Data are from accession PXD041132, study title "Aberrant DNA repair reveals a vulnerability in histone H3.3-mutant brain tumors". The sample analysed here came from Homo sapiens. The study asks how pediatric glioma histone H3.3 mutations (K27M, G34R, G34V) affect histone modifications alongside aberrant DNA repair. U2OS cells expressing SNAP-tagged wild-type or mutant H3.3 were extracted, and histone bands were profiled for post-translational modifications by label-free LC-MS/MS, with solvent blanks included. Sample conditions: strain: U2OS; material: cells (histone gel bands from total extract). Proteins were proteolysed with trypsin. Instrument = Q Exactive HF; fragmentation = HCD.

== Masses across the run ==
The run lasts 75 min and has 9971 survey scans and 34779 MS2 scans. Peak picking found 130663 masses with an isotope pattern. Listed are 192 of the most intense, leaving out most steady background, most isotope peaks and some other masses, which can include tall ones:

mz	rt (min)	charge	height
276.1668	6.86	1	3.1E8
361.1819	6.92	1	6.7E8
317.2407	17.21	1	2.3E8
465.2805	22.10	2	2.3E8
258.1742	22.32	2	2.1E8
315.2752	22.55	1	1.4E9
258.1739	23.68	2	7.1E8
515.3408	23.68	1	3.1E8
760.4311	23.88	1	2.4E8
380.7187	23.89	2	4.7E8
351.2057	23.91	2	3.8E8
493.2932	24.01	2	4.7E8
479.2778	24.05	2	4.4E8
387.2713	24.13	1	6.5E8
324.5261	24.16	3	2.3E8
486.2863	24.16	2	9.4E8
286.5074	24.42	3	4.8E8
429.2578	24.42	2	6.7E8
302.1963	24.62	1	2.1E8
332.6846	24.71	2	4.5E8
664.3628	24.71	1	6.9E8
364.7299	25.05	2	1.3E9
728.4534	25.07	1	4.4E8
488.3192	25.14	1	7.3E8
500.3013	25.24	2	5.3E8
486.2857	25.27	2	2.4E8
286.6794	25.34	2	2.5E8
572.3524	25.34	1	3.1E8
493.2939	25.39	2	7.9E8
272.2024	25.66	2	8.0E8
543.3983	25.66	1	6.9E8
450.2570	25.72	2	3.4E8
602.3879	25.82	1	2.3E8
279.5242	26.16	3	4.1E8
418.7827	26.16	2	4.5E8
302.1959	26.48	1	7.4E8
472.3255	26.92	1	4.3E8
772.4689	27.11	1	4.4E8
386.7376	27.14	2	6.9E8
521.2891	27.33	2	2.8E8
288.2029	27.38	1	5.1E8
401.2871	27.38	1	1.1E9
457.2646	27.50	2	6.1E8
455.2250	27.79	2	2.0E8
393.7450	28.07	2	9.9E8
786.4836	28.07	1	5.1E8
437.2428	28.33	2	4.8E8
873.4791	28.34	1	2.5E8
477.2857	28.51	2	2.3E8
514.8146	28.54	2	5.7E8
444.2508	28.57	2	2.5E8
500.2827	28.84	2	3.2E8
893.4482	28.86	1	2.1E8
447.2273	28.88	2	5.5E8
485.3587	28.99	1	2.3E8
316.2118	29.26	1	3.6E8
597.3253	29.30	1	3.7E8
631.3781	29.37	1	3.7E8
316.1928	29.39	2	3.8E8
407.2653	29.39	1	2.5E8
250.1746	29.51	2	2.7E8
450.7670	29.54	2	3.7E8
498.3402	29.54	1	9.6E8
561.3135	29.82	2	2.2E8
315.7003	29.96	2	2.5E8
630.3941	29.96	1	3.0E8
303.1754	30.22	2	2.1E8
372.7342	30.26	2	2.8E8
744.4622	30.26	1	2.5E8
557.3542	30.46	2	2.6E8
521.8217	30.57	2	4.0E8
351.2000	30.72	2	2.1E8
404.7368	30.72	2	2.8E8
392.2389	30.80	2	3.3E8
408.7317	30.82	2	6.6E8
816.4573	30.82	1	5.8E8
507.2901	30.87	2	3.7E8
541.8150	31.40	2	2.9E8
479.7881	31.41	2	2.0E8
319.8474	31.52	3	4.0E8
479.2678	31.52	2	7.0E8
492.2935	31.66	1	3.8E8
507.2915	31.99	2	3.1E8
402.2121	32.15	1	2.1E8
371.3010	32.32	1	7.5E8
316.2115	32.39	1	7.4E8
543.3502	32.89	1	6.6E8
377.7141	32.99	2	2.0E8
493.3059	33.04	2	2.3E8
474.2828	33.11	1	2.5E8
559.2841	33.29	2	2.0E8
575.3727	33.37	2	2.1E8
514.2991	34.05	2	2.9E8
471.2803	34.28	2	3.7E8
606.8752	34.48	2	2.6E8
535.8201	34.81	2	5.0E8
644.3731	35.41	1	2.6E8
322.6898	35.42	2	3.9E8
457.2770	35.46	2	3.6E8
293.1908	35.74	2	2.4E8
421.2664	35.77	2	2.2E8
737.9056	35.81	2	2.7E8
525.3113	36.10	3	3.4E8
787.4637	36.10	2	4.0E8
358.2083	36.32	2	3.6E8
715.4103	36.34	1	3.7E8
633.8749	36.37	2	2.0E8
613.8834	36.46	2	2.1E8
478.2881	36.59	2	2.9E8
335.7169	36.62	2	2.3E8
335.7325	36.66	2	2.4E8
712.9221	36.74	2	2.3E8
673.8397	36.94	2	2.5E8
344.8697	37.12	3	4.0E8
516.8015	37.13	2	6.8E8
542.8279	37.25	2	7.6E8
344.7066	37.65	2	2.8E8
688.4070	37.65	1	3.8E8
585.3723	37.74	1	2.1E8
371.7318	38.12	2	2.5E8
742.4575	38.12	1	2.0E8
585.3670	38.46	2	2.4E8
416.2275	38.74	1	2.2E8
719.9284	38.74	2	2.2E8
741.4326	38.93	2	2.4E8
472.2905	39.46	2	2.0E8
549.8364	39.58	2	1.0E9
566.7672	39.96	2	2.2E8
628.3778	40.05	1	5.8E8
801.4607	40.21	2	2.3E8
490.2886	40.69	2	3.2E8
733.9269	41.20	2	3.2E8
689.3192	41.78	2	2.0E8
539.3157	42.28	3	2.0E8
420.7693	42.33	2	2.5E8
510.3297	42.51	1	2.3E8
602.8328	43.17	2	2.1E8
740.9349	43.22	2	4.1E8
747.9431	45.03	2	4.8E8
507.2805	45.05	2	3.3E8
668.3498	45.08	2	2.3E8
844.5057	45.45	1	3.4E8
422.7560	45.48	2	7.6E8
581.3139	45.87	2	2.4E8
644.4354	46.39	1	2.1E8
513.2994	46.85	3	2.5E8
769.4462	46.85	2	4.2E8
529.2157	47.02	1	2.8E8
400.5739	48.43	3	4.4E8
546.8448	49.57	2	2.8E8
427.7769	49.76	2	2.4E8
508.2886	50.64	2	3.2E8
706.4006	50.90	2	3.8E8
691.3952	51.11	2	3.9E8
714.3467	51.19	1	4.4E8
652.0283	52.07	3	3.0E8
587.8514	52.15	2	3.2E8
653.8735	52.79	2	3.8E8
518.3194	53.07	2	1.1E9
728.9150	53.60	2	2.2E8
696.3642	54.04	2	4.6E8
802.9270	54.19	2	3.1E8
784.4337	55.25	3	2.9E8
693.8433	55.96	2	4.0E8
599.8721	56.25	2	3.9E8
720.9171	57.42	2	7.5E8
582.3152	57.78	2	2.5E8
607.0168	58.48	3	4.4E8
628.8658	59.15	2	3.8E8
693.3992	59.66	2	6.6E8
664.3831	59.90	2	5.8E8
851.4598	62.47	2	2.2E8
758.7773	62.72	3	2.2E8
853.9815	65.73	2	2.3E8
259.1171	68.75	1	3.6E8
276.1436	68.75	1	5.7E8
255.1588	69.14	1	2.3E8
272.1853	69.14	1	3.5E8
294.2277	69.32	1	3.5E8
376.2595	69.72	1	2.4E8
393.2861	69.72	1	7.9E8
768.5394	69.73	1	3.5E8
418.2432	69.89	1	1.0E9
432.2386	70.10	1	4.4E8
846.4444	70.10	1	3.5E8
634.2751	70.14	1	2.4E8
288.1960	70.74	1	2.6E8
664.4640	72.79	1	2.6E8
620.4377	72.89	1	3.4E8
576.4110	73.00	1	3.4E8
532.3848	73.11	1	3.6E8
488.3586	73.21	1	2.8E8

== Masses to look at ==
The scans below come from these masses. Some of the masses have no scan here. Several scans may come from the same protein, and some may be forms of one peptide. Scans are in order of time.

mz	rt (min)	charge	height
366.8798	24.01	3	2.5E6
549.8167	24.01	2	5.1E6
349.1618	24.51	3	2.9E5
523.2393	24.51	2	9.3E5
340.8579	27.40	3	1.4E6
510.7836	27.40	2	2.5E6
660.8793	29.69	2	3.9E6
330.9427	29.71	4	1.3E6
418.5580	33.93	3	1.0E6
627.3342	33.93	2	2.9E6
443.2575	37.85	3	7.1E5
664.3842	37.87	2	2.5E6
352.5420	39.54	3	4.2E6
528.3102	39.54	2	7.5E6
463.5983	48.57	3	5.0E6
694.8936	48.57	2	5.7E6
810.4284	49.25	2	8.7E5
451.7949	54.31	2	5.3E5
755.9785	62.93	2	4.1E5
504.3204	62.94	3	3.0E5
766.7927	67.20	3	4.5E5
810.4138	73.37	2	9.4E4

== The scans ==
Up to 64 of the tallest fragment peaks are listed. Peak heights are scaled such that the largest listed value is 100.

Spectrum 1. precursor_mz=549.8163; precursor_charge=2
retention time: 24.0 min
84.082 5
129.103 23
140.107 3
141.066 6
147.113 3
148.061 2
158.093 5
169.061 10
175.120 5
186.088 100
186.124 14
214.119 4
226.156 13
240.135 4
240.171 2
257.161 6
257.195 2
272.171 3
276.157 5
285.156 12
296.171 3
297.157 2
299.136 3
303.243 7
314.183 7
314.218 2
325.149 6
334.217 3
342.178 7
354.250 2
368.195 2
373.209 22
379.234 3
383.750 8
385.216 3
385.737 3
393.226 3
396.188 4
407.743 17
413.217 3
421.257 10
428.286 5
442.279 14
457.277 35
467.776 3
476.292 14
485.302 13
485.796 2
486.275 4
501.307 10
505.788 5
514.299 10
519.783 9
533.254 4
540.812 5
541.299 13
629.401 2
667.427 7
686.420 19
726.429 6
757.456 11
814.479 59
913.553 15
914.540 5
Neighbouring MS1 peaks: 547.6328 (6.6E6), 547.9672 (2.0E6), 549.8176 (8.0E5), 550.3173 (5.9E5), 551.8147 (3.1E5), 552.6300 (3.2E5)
Fragment ions: {"y1": 148.061, "y2": 276.157, "y3": 373.209, "y4": 501.307, "y5": 629.401, "y6": 686.420, "y7": 757.456, "y7²⁺": 379.234, "y8": 814.479, "y8²⁺": 407.743, "y9": 913.553, "y9²⁺": 457.277, "y10²⁺": 514.299, "b2": 186.088, "b3": 285.156, "b4": 342.178, "b5": 413.217, "b8": 726.429, "b10²⁺": 476.292, "y10-NH3²⁺": 505.788, "b2-NH3": 169.061, "b4-NH3": 325.149, "b5-NH3": 396.188, "b10-NH3²⁺": 467.776, "a2": 158.093, "a3": 257.161, "a4": 314.183, "p-H2O²⁺": 540.812, "p-NH3²⁺": 541.299, "internal GK": 186.124, "internal NV": 214.119, "internal KP": 226.156, "internal KK": 257.195, "internal GKK": 314.218, "internal KKP": 354.250, "Imm-K-NH3": 84.082}
Match: ANVGAGKKPKE (confidence 99%)

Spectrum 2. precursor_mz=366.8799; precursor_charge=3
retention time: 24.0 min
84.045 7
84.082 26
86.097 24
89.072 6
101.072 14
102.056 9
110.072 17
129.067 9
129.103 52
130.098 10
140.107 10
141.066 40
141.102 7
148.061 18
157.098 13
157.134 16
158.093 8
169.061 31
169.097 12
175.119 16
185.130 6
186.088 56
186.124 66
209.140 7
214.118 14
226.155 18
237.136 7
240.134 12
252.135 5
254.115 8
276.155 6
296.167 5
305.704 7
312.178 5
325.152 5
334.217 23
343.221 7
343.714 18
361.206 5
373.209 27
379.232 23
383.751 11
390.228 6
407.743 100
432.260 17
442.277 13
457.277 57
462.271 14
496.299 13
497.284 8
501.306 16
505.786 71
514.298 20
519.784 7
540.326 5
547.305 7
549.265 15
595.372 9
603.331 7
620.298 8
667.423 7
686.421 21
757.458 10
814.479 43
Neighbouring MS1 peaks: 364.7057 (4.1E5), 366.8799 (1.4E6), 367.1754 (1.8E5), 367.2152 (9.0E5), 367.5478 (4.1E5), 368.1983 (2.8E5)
The same neutral mass as scan 1, in a different charge state and at about the same time. Shared peaks include that scan's y4, y6, y7, y7²⁺, y8, y8²⁺, y9²⁺ and y10²⁺.
Fragment ions: {"y1": 148.061, "y2": 276.155, "y3": 373.209, "y4": 501.306, "y6": 686.421, "y6²⁺": 343.714, "y7": 757.458, "y7²⁺": 379.232, "y8": 814.479, "y8²⁺": 407.743, "y9²⁺": 457.277, "y10²⁺": 514.298, "b2": 186.088, "y10-NH3²⁺": 505.786, "b2-NH3": 169.061, "b4-NH3": 325.152, "a2": 158.093, "p-NH3³⁺": 361.206, "internal GA-CO": 101.072, "internal GA": 129.067, "internal VG-CO": 129.103, "internal VG": 157.098, "internal GK": 186.124, "internal NV": 214.118, "internal KP": 226.155, "Imm-E-H2O": 84.045, "Imm-K-NH3": 84.082, "Imm-E": 102.056}
Match: ANVGAGKKPKE (confidence 99%)

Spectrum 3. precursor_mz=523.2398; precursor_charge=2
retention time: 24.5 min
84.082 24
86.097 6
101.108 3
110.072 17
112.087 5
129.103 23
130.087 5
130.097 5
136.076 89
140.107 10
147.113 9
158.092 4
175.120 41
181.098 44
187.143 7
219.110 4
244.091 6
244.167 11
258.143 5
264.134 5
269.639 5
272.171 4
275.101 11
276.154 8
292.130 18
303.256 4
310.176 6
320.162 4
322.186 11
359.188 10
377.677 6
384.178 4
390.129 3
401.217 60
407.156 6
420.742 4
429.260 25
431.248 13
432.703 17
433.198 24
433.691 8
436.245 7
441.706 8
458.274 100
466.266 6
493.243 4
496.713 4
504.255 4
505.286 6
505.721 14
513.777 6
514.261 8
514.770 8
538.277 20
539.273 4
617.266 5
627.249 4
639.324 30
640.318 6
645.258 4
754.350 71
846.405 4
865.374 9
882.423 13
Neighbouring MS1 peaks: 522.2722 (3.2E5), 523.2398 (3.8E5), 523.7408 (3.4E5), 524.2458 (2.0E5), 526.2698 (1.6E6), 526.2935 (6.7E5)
Fragment ions: {"y1": 175.120, "y3": 401.217, "y4": 538.277, "y4²⁺": 269.639, "y5": 639.324, "y5²⁺": 320.162, "y6": 754.350, "y6²⁺": 377.677, "y7": 882.423, "y7²⁺": 441.706, "b2": 292.130, "b3": 407.156, "b5": 645.258, "y1-NH3": 158.092, "y7-NH3": 865.374, "y7-H2O²⁺": 432.703, "y7-NH3²⁺": 433.198, "b2-NH3": 275.101, "b3-NH3": 390.129, "b5-H2O": 627.249, "a2": 264.134, "a5": 617.266, "Imm-H": 110.072, "Imm-R-NH3": 112.087, "Imm-Y": 136.076}
Match: YQDTHPER (confidence 99%)

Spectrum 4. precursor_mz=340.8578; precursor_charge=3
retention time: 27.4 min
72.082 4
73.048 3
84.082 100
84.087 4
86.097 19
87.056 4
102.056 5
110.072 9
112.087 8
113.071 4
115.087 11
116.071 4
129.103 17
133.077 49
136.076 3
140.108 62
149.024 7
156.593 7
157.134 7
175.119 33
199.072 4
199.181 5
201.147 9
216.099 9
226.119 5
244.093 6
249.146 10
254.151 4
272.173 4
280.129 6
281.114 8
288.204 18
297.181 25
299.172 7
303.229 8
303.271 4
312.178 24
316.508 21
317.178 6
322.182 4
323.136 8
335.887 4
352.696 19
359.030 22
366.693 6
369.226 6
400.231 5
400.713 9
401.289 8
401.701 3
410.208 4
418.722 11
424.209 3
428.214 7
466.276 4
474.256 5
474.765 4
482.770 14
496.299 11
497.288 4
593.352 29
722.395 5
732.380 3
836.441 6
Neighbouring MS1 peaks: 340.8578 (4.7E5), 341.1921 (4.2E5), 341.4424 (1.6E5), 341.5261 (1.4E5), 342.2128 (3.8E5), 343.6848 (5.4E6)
Fragment ions: {"y1": 175.119, "y2": 312.178, "y2²⁺": 156.593, "y3": 496.299, "y4": 593.352, "y4²⁺": 297.181, "y5": 722.395, "y6": 836.441, "y6²⁺": 418.722, "b2": 299.172, "b3": 428.214, "y5-H2O²⁺": 352.696, "b3-H2O": 410.208, "a1": 157.134, "Imm-N": 87.056, "Imm-E": 102.056, "Imm-H": 110.072, "Imm-R-NH3": 112.087}
Match: K[Propionyl]NEPK[Propionyl]HR (confidence 90%)

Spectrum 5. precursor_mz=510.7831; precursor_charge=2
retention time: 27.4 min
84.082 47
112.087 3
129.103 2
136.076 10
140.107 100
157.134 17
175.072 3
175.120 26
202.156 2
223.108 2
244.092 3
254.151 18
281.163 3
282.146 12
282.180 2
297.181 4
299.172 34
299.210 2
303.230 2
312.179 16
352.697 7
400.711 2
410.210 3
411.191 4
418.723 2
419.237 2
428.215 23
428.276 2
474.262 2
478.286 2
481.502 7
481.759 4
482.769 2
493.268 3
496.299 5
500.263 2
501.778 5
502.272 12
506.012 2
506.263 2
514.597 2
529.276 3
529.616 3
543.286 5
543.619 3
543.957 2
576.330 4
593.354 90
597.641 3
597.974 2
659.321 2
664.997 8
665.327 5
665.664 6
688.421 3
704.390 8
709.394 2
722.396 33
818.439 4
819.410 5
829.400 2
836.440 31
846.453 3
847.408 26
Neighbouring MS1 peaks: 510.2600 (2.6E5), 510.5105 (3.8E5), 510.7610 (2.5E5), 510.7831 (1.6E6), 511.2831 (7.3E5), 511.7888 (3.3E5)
The same neutral mass as scan 4, in a different charge state and at about the same time. Recurring here: that scan's y1, y2, y3, y4, y4²⁺, y5, y6 and y6²⁺.
Fragment ions: {"y1": 175.120, "y2": 312.179, "y3": 496.299, "y4": 593.354, "y4²⁺": 297.181, "y5": 722.396, "y6": 836.440, "y6²⁺": 418.723, "b2": 299.172, "b3": 428.215, "b5": 709.394, "b6": 846.453, "y3-H2O": 478.286, "y4-NH3": 576.330, "y5-H2O": 704.390, "y5-H2O²⁺": 352.697, "y6-NH3": 819.410, "b2-H2O": 281.163, "b2-NH3": 282.146, "b3-NH3": 411.191, "a1": 157.134, "p-H2O²⁺": 501.778, "p-NH3²⁺": 502.272, "internal NE": 244.092, "internal PK[Propionyl]": 282.180, "Imm-R-NH3": 112.087}
Match: K[Propionyl]NEPK[Propionyl]HR (confidence 75%) or [Propionyl]-KNEPK[Propionyl]HR (confidence 15%)
Same sequence; the site is what is uncertain.

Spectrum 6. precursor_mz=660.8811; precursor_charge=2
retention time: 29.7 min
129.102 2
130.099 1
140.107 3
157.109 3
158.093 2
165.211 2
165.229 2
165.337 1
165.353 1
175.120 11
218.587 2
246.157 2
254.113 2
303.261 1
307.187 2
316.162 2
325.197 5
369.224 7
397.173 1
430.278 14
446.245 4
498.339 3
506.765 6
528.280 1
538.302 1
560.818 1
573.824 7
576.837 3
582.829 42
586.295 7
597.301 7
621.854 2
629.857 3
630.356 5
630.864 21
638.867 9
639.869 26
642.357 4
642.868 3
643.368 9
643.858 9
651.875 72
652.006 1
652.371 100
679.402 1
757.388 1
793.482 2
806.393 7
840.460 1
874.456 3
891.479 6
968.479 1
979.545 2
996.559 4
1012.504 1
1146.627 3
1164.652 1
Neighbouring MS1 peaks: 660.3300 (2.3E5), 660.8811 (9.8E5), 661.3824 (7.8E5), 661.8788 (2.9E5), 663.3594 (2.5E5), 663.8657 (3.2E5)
Fragment ions: {"y1": 175.120, "y2": 246.157, "y3": 430.278, "y5": 642.357, "y8": 996.559, "y9²⁺": 576.837, "b3": 325.197, "b6": 679.402, "b8": 891.479, "b8²⁺": 446.245, "b9²⁺": 538.302, "b10": 1146.627, "b10²⁺": 573.824, "y1-H2O": 157.109, "y1-NH3": 158.093, "y4-NH3": 528.280, "y8-NH3": 979.545, "b3-H2O": 307.187, "b8-NH3": 874.456, "p-H2O²⁺": 651.875, "p-NH3²⁺": 652.371}
Match: APRPTRPDK[Propionyl]AR (confidence 90%)

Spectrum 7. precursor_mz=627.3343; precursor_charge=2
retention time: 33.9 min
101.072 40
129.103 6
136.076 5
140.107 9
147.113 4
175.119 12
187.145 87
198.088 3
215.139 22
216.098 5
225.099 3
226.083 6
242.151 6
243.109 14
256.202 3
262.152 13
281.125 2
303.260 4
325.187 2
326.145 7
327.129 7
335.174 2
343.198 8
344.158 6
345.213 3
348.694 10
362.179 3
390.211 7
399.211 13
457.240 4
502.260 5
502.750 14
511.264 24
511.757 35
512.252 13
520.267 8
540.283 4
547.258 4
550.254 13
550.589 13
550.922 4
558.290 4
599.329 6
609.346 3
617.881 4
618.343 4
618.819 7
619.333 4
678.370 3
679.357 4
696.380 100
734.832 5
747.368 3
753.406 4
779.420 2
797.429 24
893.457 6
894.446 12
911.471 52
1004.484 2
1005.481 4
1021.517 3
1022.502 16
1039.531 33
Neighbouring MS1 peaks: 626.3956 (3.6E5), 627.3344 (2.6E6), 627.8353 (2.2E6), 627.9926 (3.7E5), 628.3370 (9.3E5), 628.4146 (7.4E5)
Fragment ions: {"y1": 175.119, "y2": 262.152, "y3": 399.211, "y5": 599.329, "y6": 696.380, "y6²⁺": 348.694, "y7": 797.429, "y8": 911.471, "y9": 1039.531, "y9²⁺": 520.267, "b2": 215.139, "b3": 343.198, "b4": 457.240, "b5": 558.290, "b10²⁺": 540.283, "y6-H2O": 678.370, "y6-NH3": 679.357, "y7-H2O": 779.420, "y7-H2O²⁺": 390.211, "y8-H2O": 893.457, "y8-NH3": 894.446, "y9-H2O": 1021.517, "y9-NH3": 1022.502, "y9-H2O²⁺": 511.264, "y9-NH3²⁺": 511.757, "b3-H2O": 325.187, "a2": 187.145, "p-NH3²⁺": 618.819, "internal NT-H2O": 198.088, "internal NT": 216.098, "internal HS": 225.099, "internal LQ": 242.151, "internal QN": 243.109, "internal QNT-H2O": 326.145, "internal QNT": 344.158, "Imm-Q": 101.072}
Match: TLQNTPSLHSR (confidence 99%)

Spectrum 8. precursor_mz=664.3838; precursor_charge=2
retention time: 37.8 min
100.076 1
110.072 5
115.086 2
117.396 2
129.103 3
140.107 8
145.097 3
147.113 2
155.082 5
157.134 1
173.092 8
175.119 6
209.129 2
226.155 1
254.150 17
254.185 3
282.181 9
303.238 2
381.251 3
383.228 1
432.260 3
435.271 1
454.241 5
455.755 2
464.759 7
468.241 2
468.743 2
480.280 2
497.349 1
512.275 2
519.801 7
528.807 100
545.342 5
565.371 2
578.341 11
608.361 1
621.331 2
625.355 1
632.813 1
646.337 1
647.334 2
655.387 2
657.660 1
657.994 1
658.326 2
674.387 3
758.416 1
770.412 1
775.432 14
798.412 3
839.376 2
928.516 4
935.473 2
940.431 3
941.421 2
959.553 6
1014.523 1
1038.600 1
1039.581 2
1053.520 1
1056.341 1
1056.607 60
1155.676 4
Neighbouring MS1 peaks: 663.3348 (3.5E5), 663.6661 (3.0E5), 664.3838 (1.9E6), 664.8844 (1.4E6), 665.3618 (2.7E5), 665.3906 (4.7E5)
Fragment ions: {"y1": 147.113, "y3": 432.260, "y4": 545.342, "y5": 674.387, "y6": 775.432, "y7": 959.553, "y7²⁺": 480.280, "y8": 1056.607, "y8²⁺": 528.807, "y9": 1155.676, "y9²⁺": 578.341, "b2": 173.092, "y1-H2O": 129.103, "y8-H2O": 1038.600, "y8-NH3": 1039.581, "y8-H2O²⁺": 519.801, "b2-H2O": 155.082, "b3-H2O": 254.150, "a2": 145.097, "internal PK[Propionyl]-CO": 254.185, "internal PK[Propionyl]": 282.181, "internal VPK[Propionyl]": 381.251, "internal PK[Propionyl]T": 383.228, "internal PK[Propionyl]TE": 512.275, "internal PK[Propionyl]TEI": 625.355}
Match: ATVPK[Propionyl]TEIREK (confidence 90%)

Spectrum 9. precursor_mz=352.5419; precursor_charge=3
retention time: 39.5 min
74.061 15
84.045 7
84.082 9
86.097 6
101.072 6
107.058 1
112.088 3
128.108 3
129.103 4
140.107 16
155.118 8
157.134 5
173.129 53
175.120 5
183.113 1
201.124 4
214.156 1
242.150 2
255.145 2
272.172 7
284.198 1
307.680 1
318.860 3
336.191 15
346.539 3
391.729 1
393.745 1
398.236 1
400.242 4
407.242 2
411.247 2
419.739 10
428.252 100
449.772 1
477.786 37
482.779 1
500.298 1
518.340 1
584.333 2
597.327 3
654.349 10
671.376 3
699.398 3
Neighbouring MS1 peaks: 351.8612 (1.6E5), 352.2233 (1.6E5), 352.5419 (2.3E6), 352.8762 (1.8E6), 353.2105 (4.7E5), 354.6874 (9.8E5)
Fragment ions: {"y1": 175.120, "y2": 272.172, "y4²⁺": 307.680, "y5": 671.376, "y5²⁺": 336.191, "y6²⁺": 428.252, "y7²⁺": 477.786, "y7³⁺": 318.860, "b2": 201.124, "y2-NH3": 255.145, "y3-NH3": 411.247, "y4-NH3": 597.327, "y5-NH3": 654.349, "y6-NH3²⁺": 419.739, "b2-H2O": 183.113, "a1": 74.061, "a2": 173.129, "p-H2O³⁺": 346.539, "internal K[Propionyl]G-CO": 214.156, "internal K[Propionyl]G": 242.150, "internal VK[Propionyl]": 284.198, "internal K[Propionyl]GWR": 584.333, "Imm-R-NH3": 112.088}
Match: TVK[Propionyl]GWRPR (confidence 90%)

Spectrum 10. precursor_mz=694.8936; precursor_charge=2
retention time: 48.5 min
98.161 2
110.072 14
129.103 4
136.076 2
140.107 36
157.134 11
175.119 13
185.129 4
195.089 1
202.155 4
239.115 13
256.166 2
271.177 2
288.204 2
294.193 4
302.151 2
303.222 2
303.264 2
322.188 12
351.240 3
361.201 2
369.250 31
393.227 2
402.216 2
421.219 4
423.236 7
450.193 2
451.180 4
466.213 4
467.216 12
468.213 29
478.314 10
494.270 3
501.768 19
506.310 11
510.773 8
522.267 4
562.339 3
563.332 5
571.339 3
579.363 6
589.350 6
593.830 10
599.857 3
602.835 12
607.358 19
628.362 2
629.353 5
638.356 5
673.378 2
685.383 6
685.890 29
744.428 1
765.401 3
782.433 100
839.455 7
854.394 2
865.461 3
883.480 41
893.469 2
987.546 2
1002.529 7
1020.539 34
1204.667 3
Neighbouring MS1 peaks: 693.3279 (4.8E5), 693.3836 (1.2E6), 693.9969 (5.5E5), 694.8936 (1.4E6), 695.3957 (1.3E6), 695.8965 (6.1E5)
Fragment ions: {"y1": 175.119, "y2": 288.204, "y4": 571.339, "y5": 628.362, "y6": 685.383, "y7": 782.433, "y8": 883.480, "y9": 1020.539, "y9²⁺": 510.773, "y10": 1204.667, "y10²⁺": 602.835, "y11²⁺": 638.356, "b2": 185.129, "b3": 369.250, "b4": 506.310, "b5": 607.358, "y2-NH3": 271.177, "y7-NH3": 765.401, "y9-H2O": 1002.529, "y9-H2O²⁺": 501.768, "y10-H2O²⁺": 593.830, "y11-H2O²⁺": 629.353, "b3-H2O": 351.240, "b5-H2O": 589.350, "a2": 157.134, "a4": 478.314, "a5": 579.363, "p-H2O²⁺": 685.890, "internal HT": 239.115, "internal AK[Propionyl]": 256.166, "internal K[Propionyl]H-CO": 294.193, "internal K[Propionyl]H": 322.188, "internal AK[Propionyl]H": 393.227, "internal K[Propionyl]HT": 423.236, "internal AK[Propionyl]HT": 494.270, "Imm-H": 110.072}
Match: LAK[Propionyl]HTPGGPWIR (confidence 90%)

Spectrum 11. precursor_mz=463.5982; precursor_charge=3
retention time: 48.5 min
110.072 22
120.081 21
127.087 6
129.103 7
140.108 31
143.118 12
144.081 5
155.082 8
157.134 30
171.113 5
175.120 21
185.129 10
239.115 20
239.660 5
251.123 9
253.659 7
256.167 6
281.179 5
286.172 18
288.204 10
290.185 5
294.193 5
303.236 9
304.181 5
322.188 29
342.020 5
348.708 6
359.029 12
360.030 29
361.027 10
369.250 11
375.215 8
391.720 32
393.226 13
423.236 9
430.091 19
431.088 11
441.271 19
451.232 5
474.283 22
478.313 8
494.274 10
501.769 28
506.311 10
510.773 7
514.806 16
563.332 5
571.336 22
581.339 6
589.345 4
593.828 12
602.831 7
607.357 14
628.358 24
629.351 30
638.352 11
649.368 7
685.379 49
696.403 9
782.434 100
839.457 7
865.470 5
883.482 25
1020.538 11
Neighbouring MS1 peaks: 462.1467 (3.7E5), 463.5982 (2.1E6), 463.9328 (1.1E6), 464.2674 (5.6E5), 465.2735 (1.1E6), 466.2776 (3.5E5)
The same neutral mass as scan 10, at another charge and at about the same time. Shared peaks include scan 10's y5, y6, y7, y8, y9, y9²⁺, y10²⁺ and y11²⁺.
Fragment ions: {"y1": 175.120, "y2": 288.204, "y3": 474.283, "y4": 571.336, "y4²⁺": 286.172, "y5": 628.358, "y6": 685.379, "y7": 782.434, "y7²⁺": 391.720, "y8": 883.482, "y9": 1020.538, "y9²⁺": 510.773, "y10²⁺": 602.831, "y11²⁺": 638.352, "b2": 185.129, "b3": 369.250, "b4": 506.311, "b4²⁺": 253.659, "b5": 607.357, "b5²⁺": 304.181, "y8-H2O": 865.470, "y9-H2O²⁺": 501.769, "y10-H2O²⁺": 593.828, "y11-H2O²⁺": 629.351, "b5-H2O": 589.345, "a2": 157.134, "a4": 478.313, "internal PG-CO": 127.087, "internal PG": 155.082, "internal HT": 239.115, "internal AK[Propionyl]": 256.167, "internal K[Propionyl]H-CO": 294.193, "internal K[Propionyl]H": 322.188, "internal AK[Propionyl]H": 393.226, "internal K[Propionyl]HT": 423.236, "internal AK[Propionyl]HT": 494.274, "Imm-H": 110.072}
Match: LAK[Propionyl]HTPGGPWIR (confidence 90%)

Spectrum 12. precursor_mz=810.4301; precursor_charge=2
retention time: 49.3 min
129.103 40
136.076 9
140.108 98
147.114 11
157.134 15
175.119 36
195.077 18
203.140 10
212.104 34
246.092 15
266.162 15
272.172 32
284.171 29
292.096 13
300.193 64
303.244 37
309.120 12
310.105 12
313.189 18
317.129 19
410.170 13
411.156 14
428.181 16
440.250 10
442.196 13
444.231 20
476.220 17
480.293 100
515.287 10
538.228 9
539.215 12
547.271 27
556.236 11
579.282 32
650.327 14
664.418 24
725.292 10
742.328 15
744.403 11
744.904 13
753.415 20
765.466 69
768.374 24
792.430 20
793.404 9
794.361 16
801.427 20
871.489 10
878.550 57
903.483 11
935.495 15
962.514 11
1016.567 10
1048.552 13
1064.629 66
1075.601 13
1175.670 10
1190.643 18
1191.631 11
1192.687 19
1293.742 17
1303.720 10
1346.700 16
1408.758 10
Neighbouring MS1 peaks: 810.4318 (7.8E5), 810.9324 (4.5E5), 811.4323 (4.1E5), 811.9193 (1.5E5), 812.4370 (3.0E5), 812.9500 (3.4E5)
Fragment ions: {"y1": 147.114, "y2": 284.171, "y4": 480.293, "y5": 664.418, "y6": 765.466, "y7": 878.550, "y8": 1064.629, "y9": 1192.687, "y10": 1293.742, "y11": 1408.758, "y12²⁺": 753.415, "b2": 212.104, "b4": 428.181, "b5": 556.236, "b6": 742.328, "y1-H2O": 129.103, "y2-H2O": 266.162, "y9-NH3": 1175.670, "y12-H2O²⁺": 744.403, "y12-NH3²⁺": 744.904, "b2-NH3": 195.077, "b3-H2O": 309.120, "b3-NH3": 310.105, "b4-H2O": 410.170, "b4-NH3": 411.156, "b5-H2O": 538.228, "b5-NH3": 539.215, "b6-NH3": 725.292, "p-H2O²⁺": 801.427, "internal PDTQ": 442.196}
Match: NPDTQWITK[Propionyl]PVHK (confidence 90%)

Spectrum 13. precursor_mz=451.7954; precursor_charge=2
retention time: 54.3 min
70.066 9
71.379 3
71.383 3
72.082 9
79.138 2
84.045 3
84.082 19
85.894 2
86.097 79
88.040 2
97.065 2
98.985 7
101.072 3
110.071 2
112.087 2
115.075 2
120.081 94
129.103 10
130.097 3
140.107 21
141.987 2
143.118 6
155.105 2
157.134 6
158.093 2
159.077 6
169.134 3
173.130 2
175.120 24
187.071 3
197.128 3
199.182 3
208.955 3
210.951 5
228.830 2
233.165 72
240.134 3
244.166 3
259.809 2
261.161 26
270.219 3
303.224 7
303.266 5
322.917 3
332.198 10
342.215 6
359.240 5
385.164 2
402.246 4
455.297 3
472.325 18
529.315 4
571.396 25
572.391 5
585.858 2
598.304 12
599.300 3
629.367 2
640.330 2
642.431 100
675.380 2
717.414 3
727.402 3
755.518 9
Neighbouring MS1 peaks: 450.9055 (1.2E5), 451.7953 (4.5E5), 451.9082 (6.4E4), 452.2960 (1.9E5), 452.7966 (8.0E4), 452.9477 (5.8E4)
Fragment ions: {"y1": 175.120, "y2": 359.240, "y3": 472.325, "y4": 571.396, "y5": 642.431, "y6": 755.518, "b2": 261.161, "b3": 332.198, "y1-NH3": 158.093, "y2-NH3": 342.215, "y3-NH3": 455.297, "a2": 233.165, "Imm-V": 72.082, "Imm-L/I": 86.097, "Imm-R-NH3": 112.087, "Imm-F": 120.081}
Match: FLAVLK[Propionyl]R (confidence 90%)

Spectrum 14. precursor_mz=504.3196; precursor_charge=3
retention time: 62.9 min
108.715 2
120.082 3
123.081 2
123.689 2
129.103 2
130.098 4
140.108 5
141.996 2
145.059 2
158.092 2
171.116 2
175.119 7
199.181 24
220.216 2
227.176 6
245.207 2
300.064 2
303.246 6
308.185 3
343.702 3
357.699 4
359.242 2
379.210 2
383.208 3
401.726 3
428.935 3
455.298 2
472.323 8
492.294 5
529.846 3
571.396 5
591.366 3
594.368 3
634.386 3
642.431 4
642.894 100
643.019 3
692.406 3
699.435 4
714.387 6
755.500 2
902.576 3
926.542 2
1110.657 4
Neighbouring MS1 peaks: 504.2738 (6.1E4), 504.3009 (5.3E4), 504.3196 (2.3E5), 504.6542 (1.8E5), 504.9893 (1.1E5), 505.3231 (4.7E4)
Compared with scan 13, the neutral mass is about 608.36 Da heavier. Shared peaks include that scan's y1, y2, y3, y4 and y5.
Fragment ions: {"y1": 175.119, "y2": 359.242, "y3": 472.323, "y4": 571.396, "y5": 642.431, "y7": 902.576, "y8²⁺": 529.846, "y9²⁺": 594.368, "y10²⁺": 642.894, "y10³⁺": 428.935, "y11²⁺": 699.435, "b2": 227.176, "y1-NH3": 158.092, "y3-NH3": 455.298, "y10-NH3²⁺": 634.386, "b5-H2O": 591.366, "a2": 199.181, "Imm-F": 120.082}
Match: ILPERFLAVLK[Propionyl]R (confidence 90%)

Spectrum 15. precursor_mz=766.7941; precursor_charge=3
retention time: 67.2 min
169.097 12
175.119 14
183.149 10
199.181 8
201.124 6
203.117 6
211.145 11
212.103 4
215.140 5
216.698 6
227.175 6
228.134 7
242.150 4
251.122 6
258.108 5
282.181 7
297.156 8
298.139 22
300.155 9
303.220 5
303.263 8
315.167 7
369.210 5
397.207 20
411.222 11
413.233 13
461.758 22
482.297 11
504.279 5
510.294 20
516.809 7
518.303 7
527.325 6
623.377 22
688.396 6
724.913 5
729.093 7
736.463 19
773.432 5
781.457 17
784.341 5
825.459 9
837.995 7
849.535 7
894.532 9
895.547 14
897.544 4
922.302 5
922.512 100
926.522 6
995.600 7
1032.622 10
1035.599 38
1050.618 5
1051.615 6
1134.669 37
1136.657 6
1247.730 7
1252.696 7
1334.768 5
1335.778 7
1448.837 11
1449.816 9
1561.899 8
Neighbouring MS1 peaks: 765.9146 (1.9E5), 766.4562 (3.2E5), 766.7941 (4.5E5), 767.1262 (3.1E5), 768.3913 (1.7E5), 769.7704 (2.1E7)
Fragment ions: {"y1": 175.119, "y4": 504.279, "y5": 688.396, "y6": 825.459, "y6²⁺": 413.233, "y7": 922.512, "y7²⁺": 461.758, "y8": 1035.599, "y8²⁺": 518.303, "y9": 1134.669, "y10": 1247.730, "y11": 1334.768, "y12": 1448.837, "y12²⁺": 724.913, "y13": 1561.899, "y13²⁺": 781.457, "y14²⁺": 837.995, "y15²⁺": 894.532, "b2": 211.145, "b3": 282.181, "b4": 411.222, "b5": 510.294, "b6": 623.377, "b7": 736.463, "b8": 849.535, "b10": 1050.618, "b16²⁺": 897.544, "b10-H2O": 1032.622, "a2": 183.149, "a5": 482.297, "internal PA": 169.097, "internal LI-CO": 199.181, "internal SI": 201.124, "internal LI": 227.175, "internal LN": 228.134, "internal LNS-H2O": 297.156, "internal PAE": 298.139, "internal AEV": 300.155, "internal LNS": 315.167, "internal PAEV": 397.207, "b10 M+1": 1051.615, "y11 M+1": 1335.778}
Match: IPAEVLILNSIVLPHK[Propionyl]ELSR picked at isotope +1 (confidence 90%)

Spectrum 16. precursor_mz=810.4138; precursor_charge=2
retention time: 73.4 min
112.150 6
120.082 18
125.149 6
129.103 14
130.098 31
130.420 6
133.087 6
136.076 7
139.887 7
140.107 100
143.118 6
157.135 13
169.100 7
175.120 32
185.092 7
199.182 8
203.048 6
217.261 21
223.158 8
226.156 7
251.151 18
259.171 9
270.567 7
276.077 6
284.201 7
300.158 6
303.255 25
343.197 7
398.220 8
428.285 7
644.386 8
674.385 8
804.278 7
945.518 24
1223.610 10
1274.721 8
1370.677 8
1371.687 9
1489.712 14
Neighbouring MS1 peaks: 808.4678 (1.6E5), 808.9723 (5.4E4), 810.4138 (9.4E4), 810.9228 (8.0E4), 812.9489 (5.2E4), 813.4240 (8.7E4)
Fragment ions: no assignments
Match: unassigned

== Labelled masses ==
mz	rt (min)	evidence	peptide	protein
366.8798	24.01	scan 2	ANVGAGKKPKE	RPS24
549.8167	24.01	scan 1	ANVGAGKKPKE	RPS24
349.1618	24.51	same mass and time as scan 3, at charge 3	YQDTHPER	GMPPA
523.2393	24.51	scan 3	YQDTHPER	GMPPA
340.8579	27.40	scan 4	K[Propionyl]NEPK[Propionyl]HR	RPS24
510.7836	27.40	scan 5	K[Propionyl]NEPK[Propionyl]HR (site uncertain)	RPS24
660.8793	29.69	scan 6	APRPTRPDK[Propionyl]AR	RPL15
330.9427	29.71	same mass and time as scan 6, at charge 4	APRPTRPDK[Propionyl]AR	RPL15
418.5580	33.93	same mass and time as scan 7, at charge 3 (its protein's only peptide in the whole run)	TLQNTPSLHSR	PEX16 (rests on one peptide)
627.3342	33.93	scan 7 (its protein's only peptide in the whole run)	TLQNTPSLHSR	PEX16 (rests on one peptide)
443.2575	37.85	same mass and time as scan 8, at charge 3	ATVPK[Propionyl]TEIREK	RPS24
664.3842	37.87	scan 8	ATVPK[Propionyl]TEIREK	RPS24
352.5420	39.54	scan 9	TVK[Propionyl]GWRPR	SNRNP70
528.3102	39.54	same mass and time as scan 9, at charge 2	TVK[Propionyl]GWRPR	SNRNP70
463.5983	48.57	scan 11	LAK[Propionyl]HTPGGPWIR	GMPPA
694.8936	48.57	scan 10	LAK[Propionyl]HTPGGPWIR	GMPPA
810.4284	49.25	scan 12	NPDTQWITK[Propionyl]PVHK	RPL15
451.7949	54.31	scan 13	FLAVLK[Propionyl]R	HSD17B11
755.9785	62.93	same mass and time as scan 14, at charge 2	ILPERFLAVLK[Propionyl]R	HSD17B11
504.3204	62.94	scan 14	ILPERFLAVLK[Propionyl]R	HSD17B11
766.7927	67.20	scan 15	IPAEVLILNSIVLPHK[Propionyl]ELSR picked at isotope +1	GMPPA
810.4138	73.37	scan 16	unassigned	-

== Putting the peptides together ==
- Scans 1, 2, 4, 5 and 8: 3 peptides of Small ribosomal subunit protein eS24 (RPS24, P62847). These scans cover residues 33-43, 84-90 and 123-133 of its 133 residues.
- Scans 3, 10, 11 and 15: 3 peptides of Mannose-1-phosphate guanylyltransferase regulatory subunit alpha (GMPPA, Q96IJ6). These scans cover residues 265-284 and 393-412 of its 420 residues.
- Scans 6 and 12: 2 peptides of Large ribosomal subunit protein eL15 (RPL15, P61313). These scans cover residues 39-49 and 145-157 of its 204 residues.
- Scans 13 and 14: 2 peptides of Estradiol 17-beta-dehydrogenase 11 (HSD17B11, Q8NBQ5). These scans cover residues 272-283 of its 300 residues.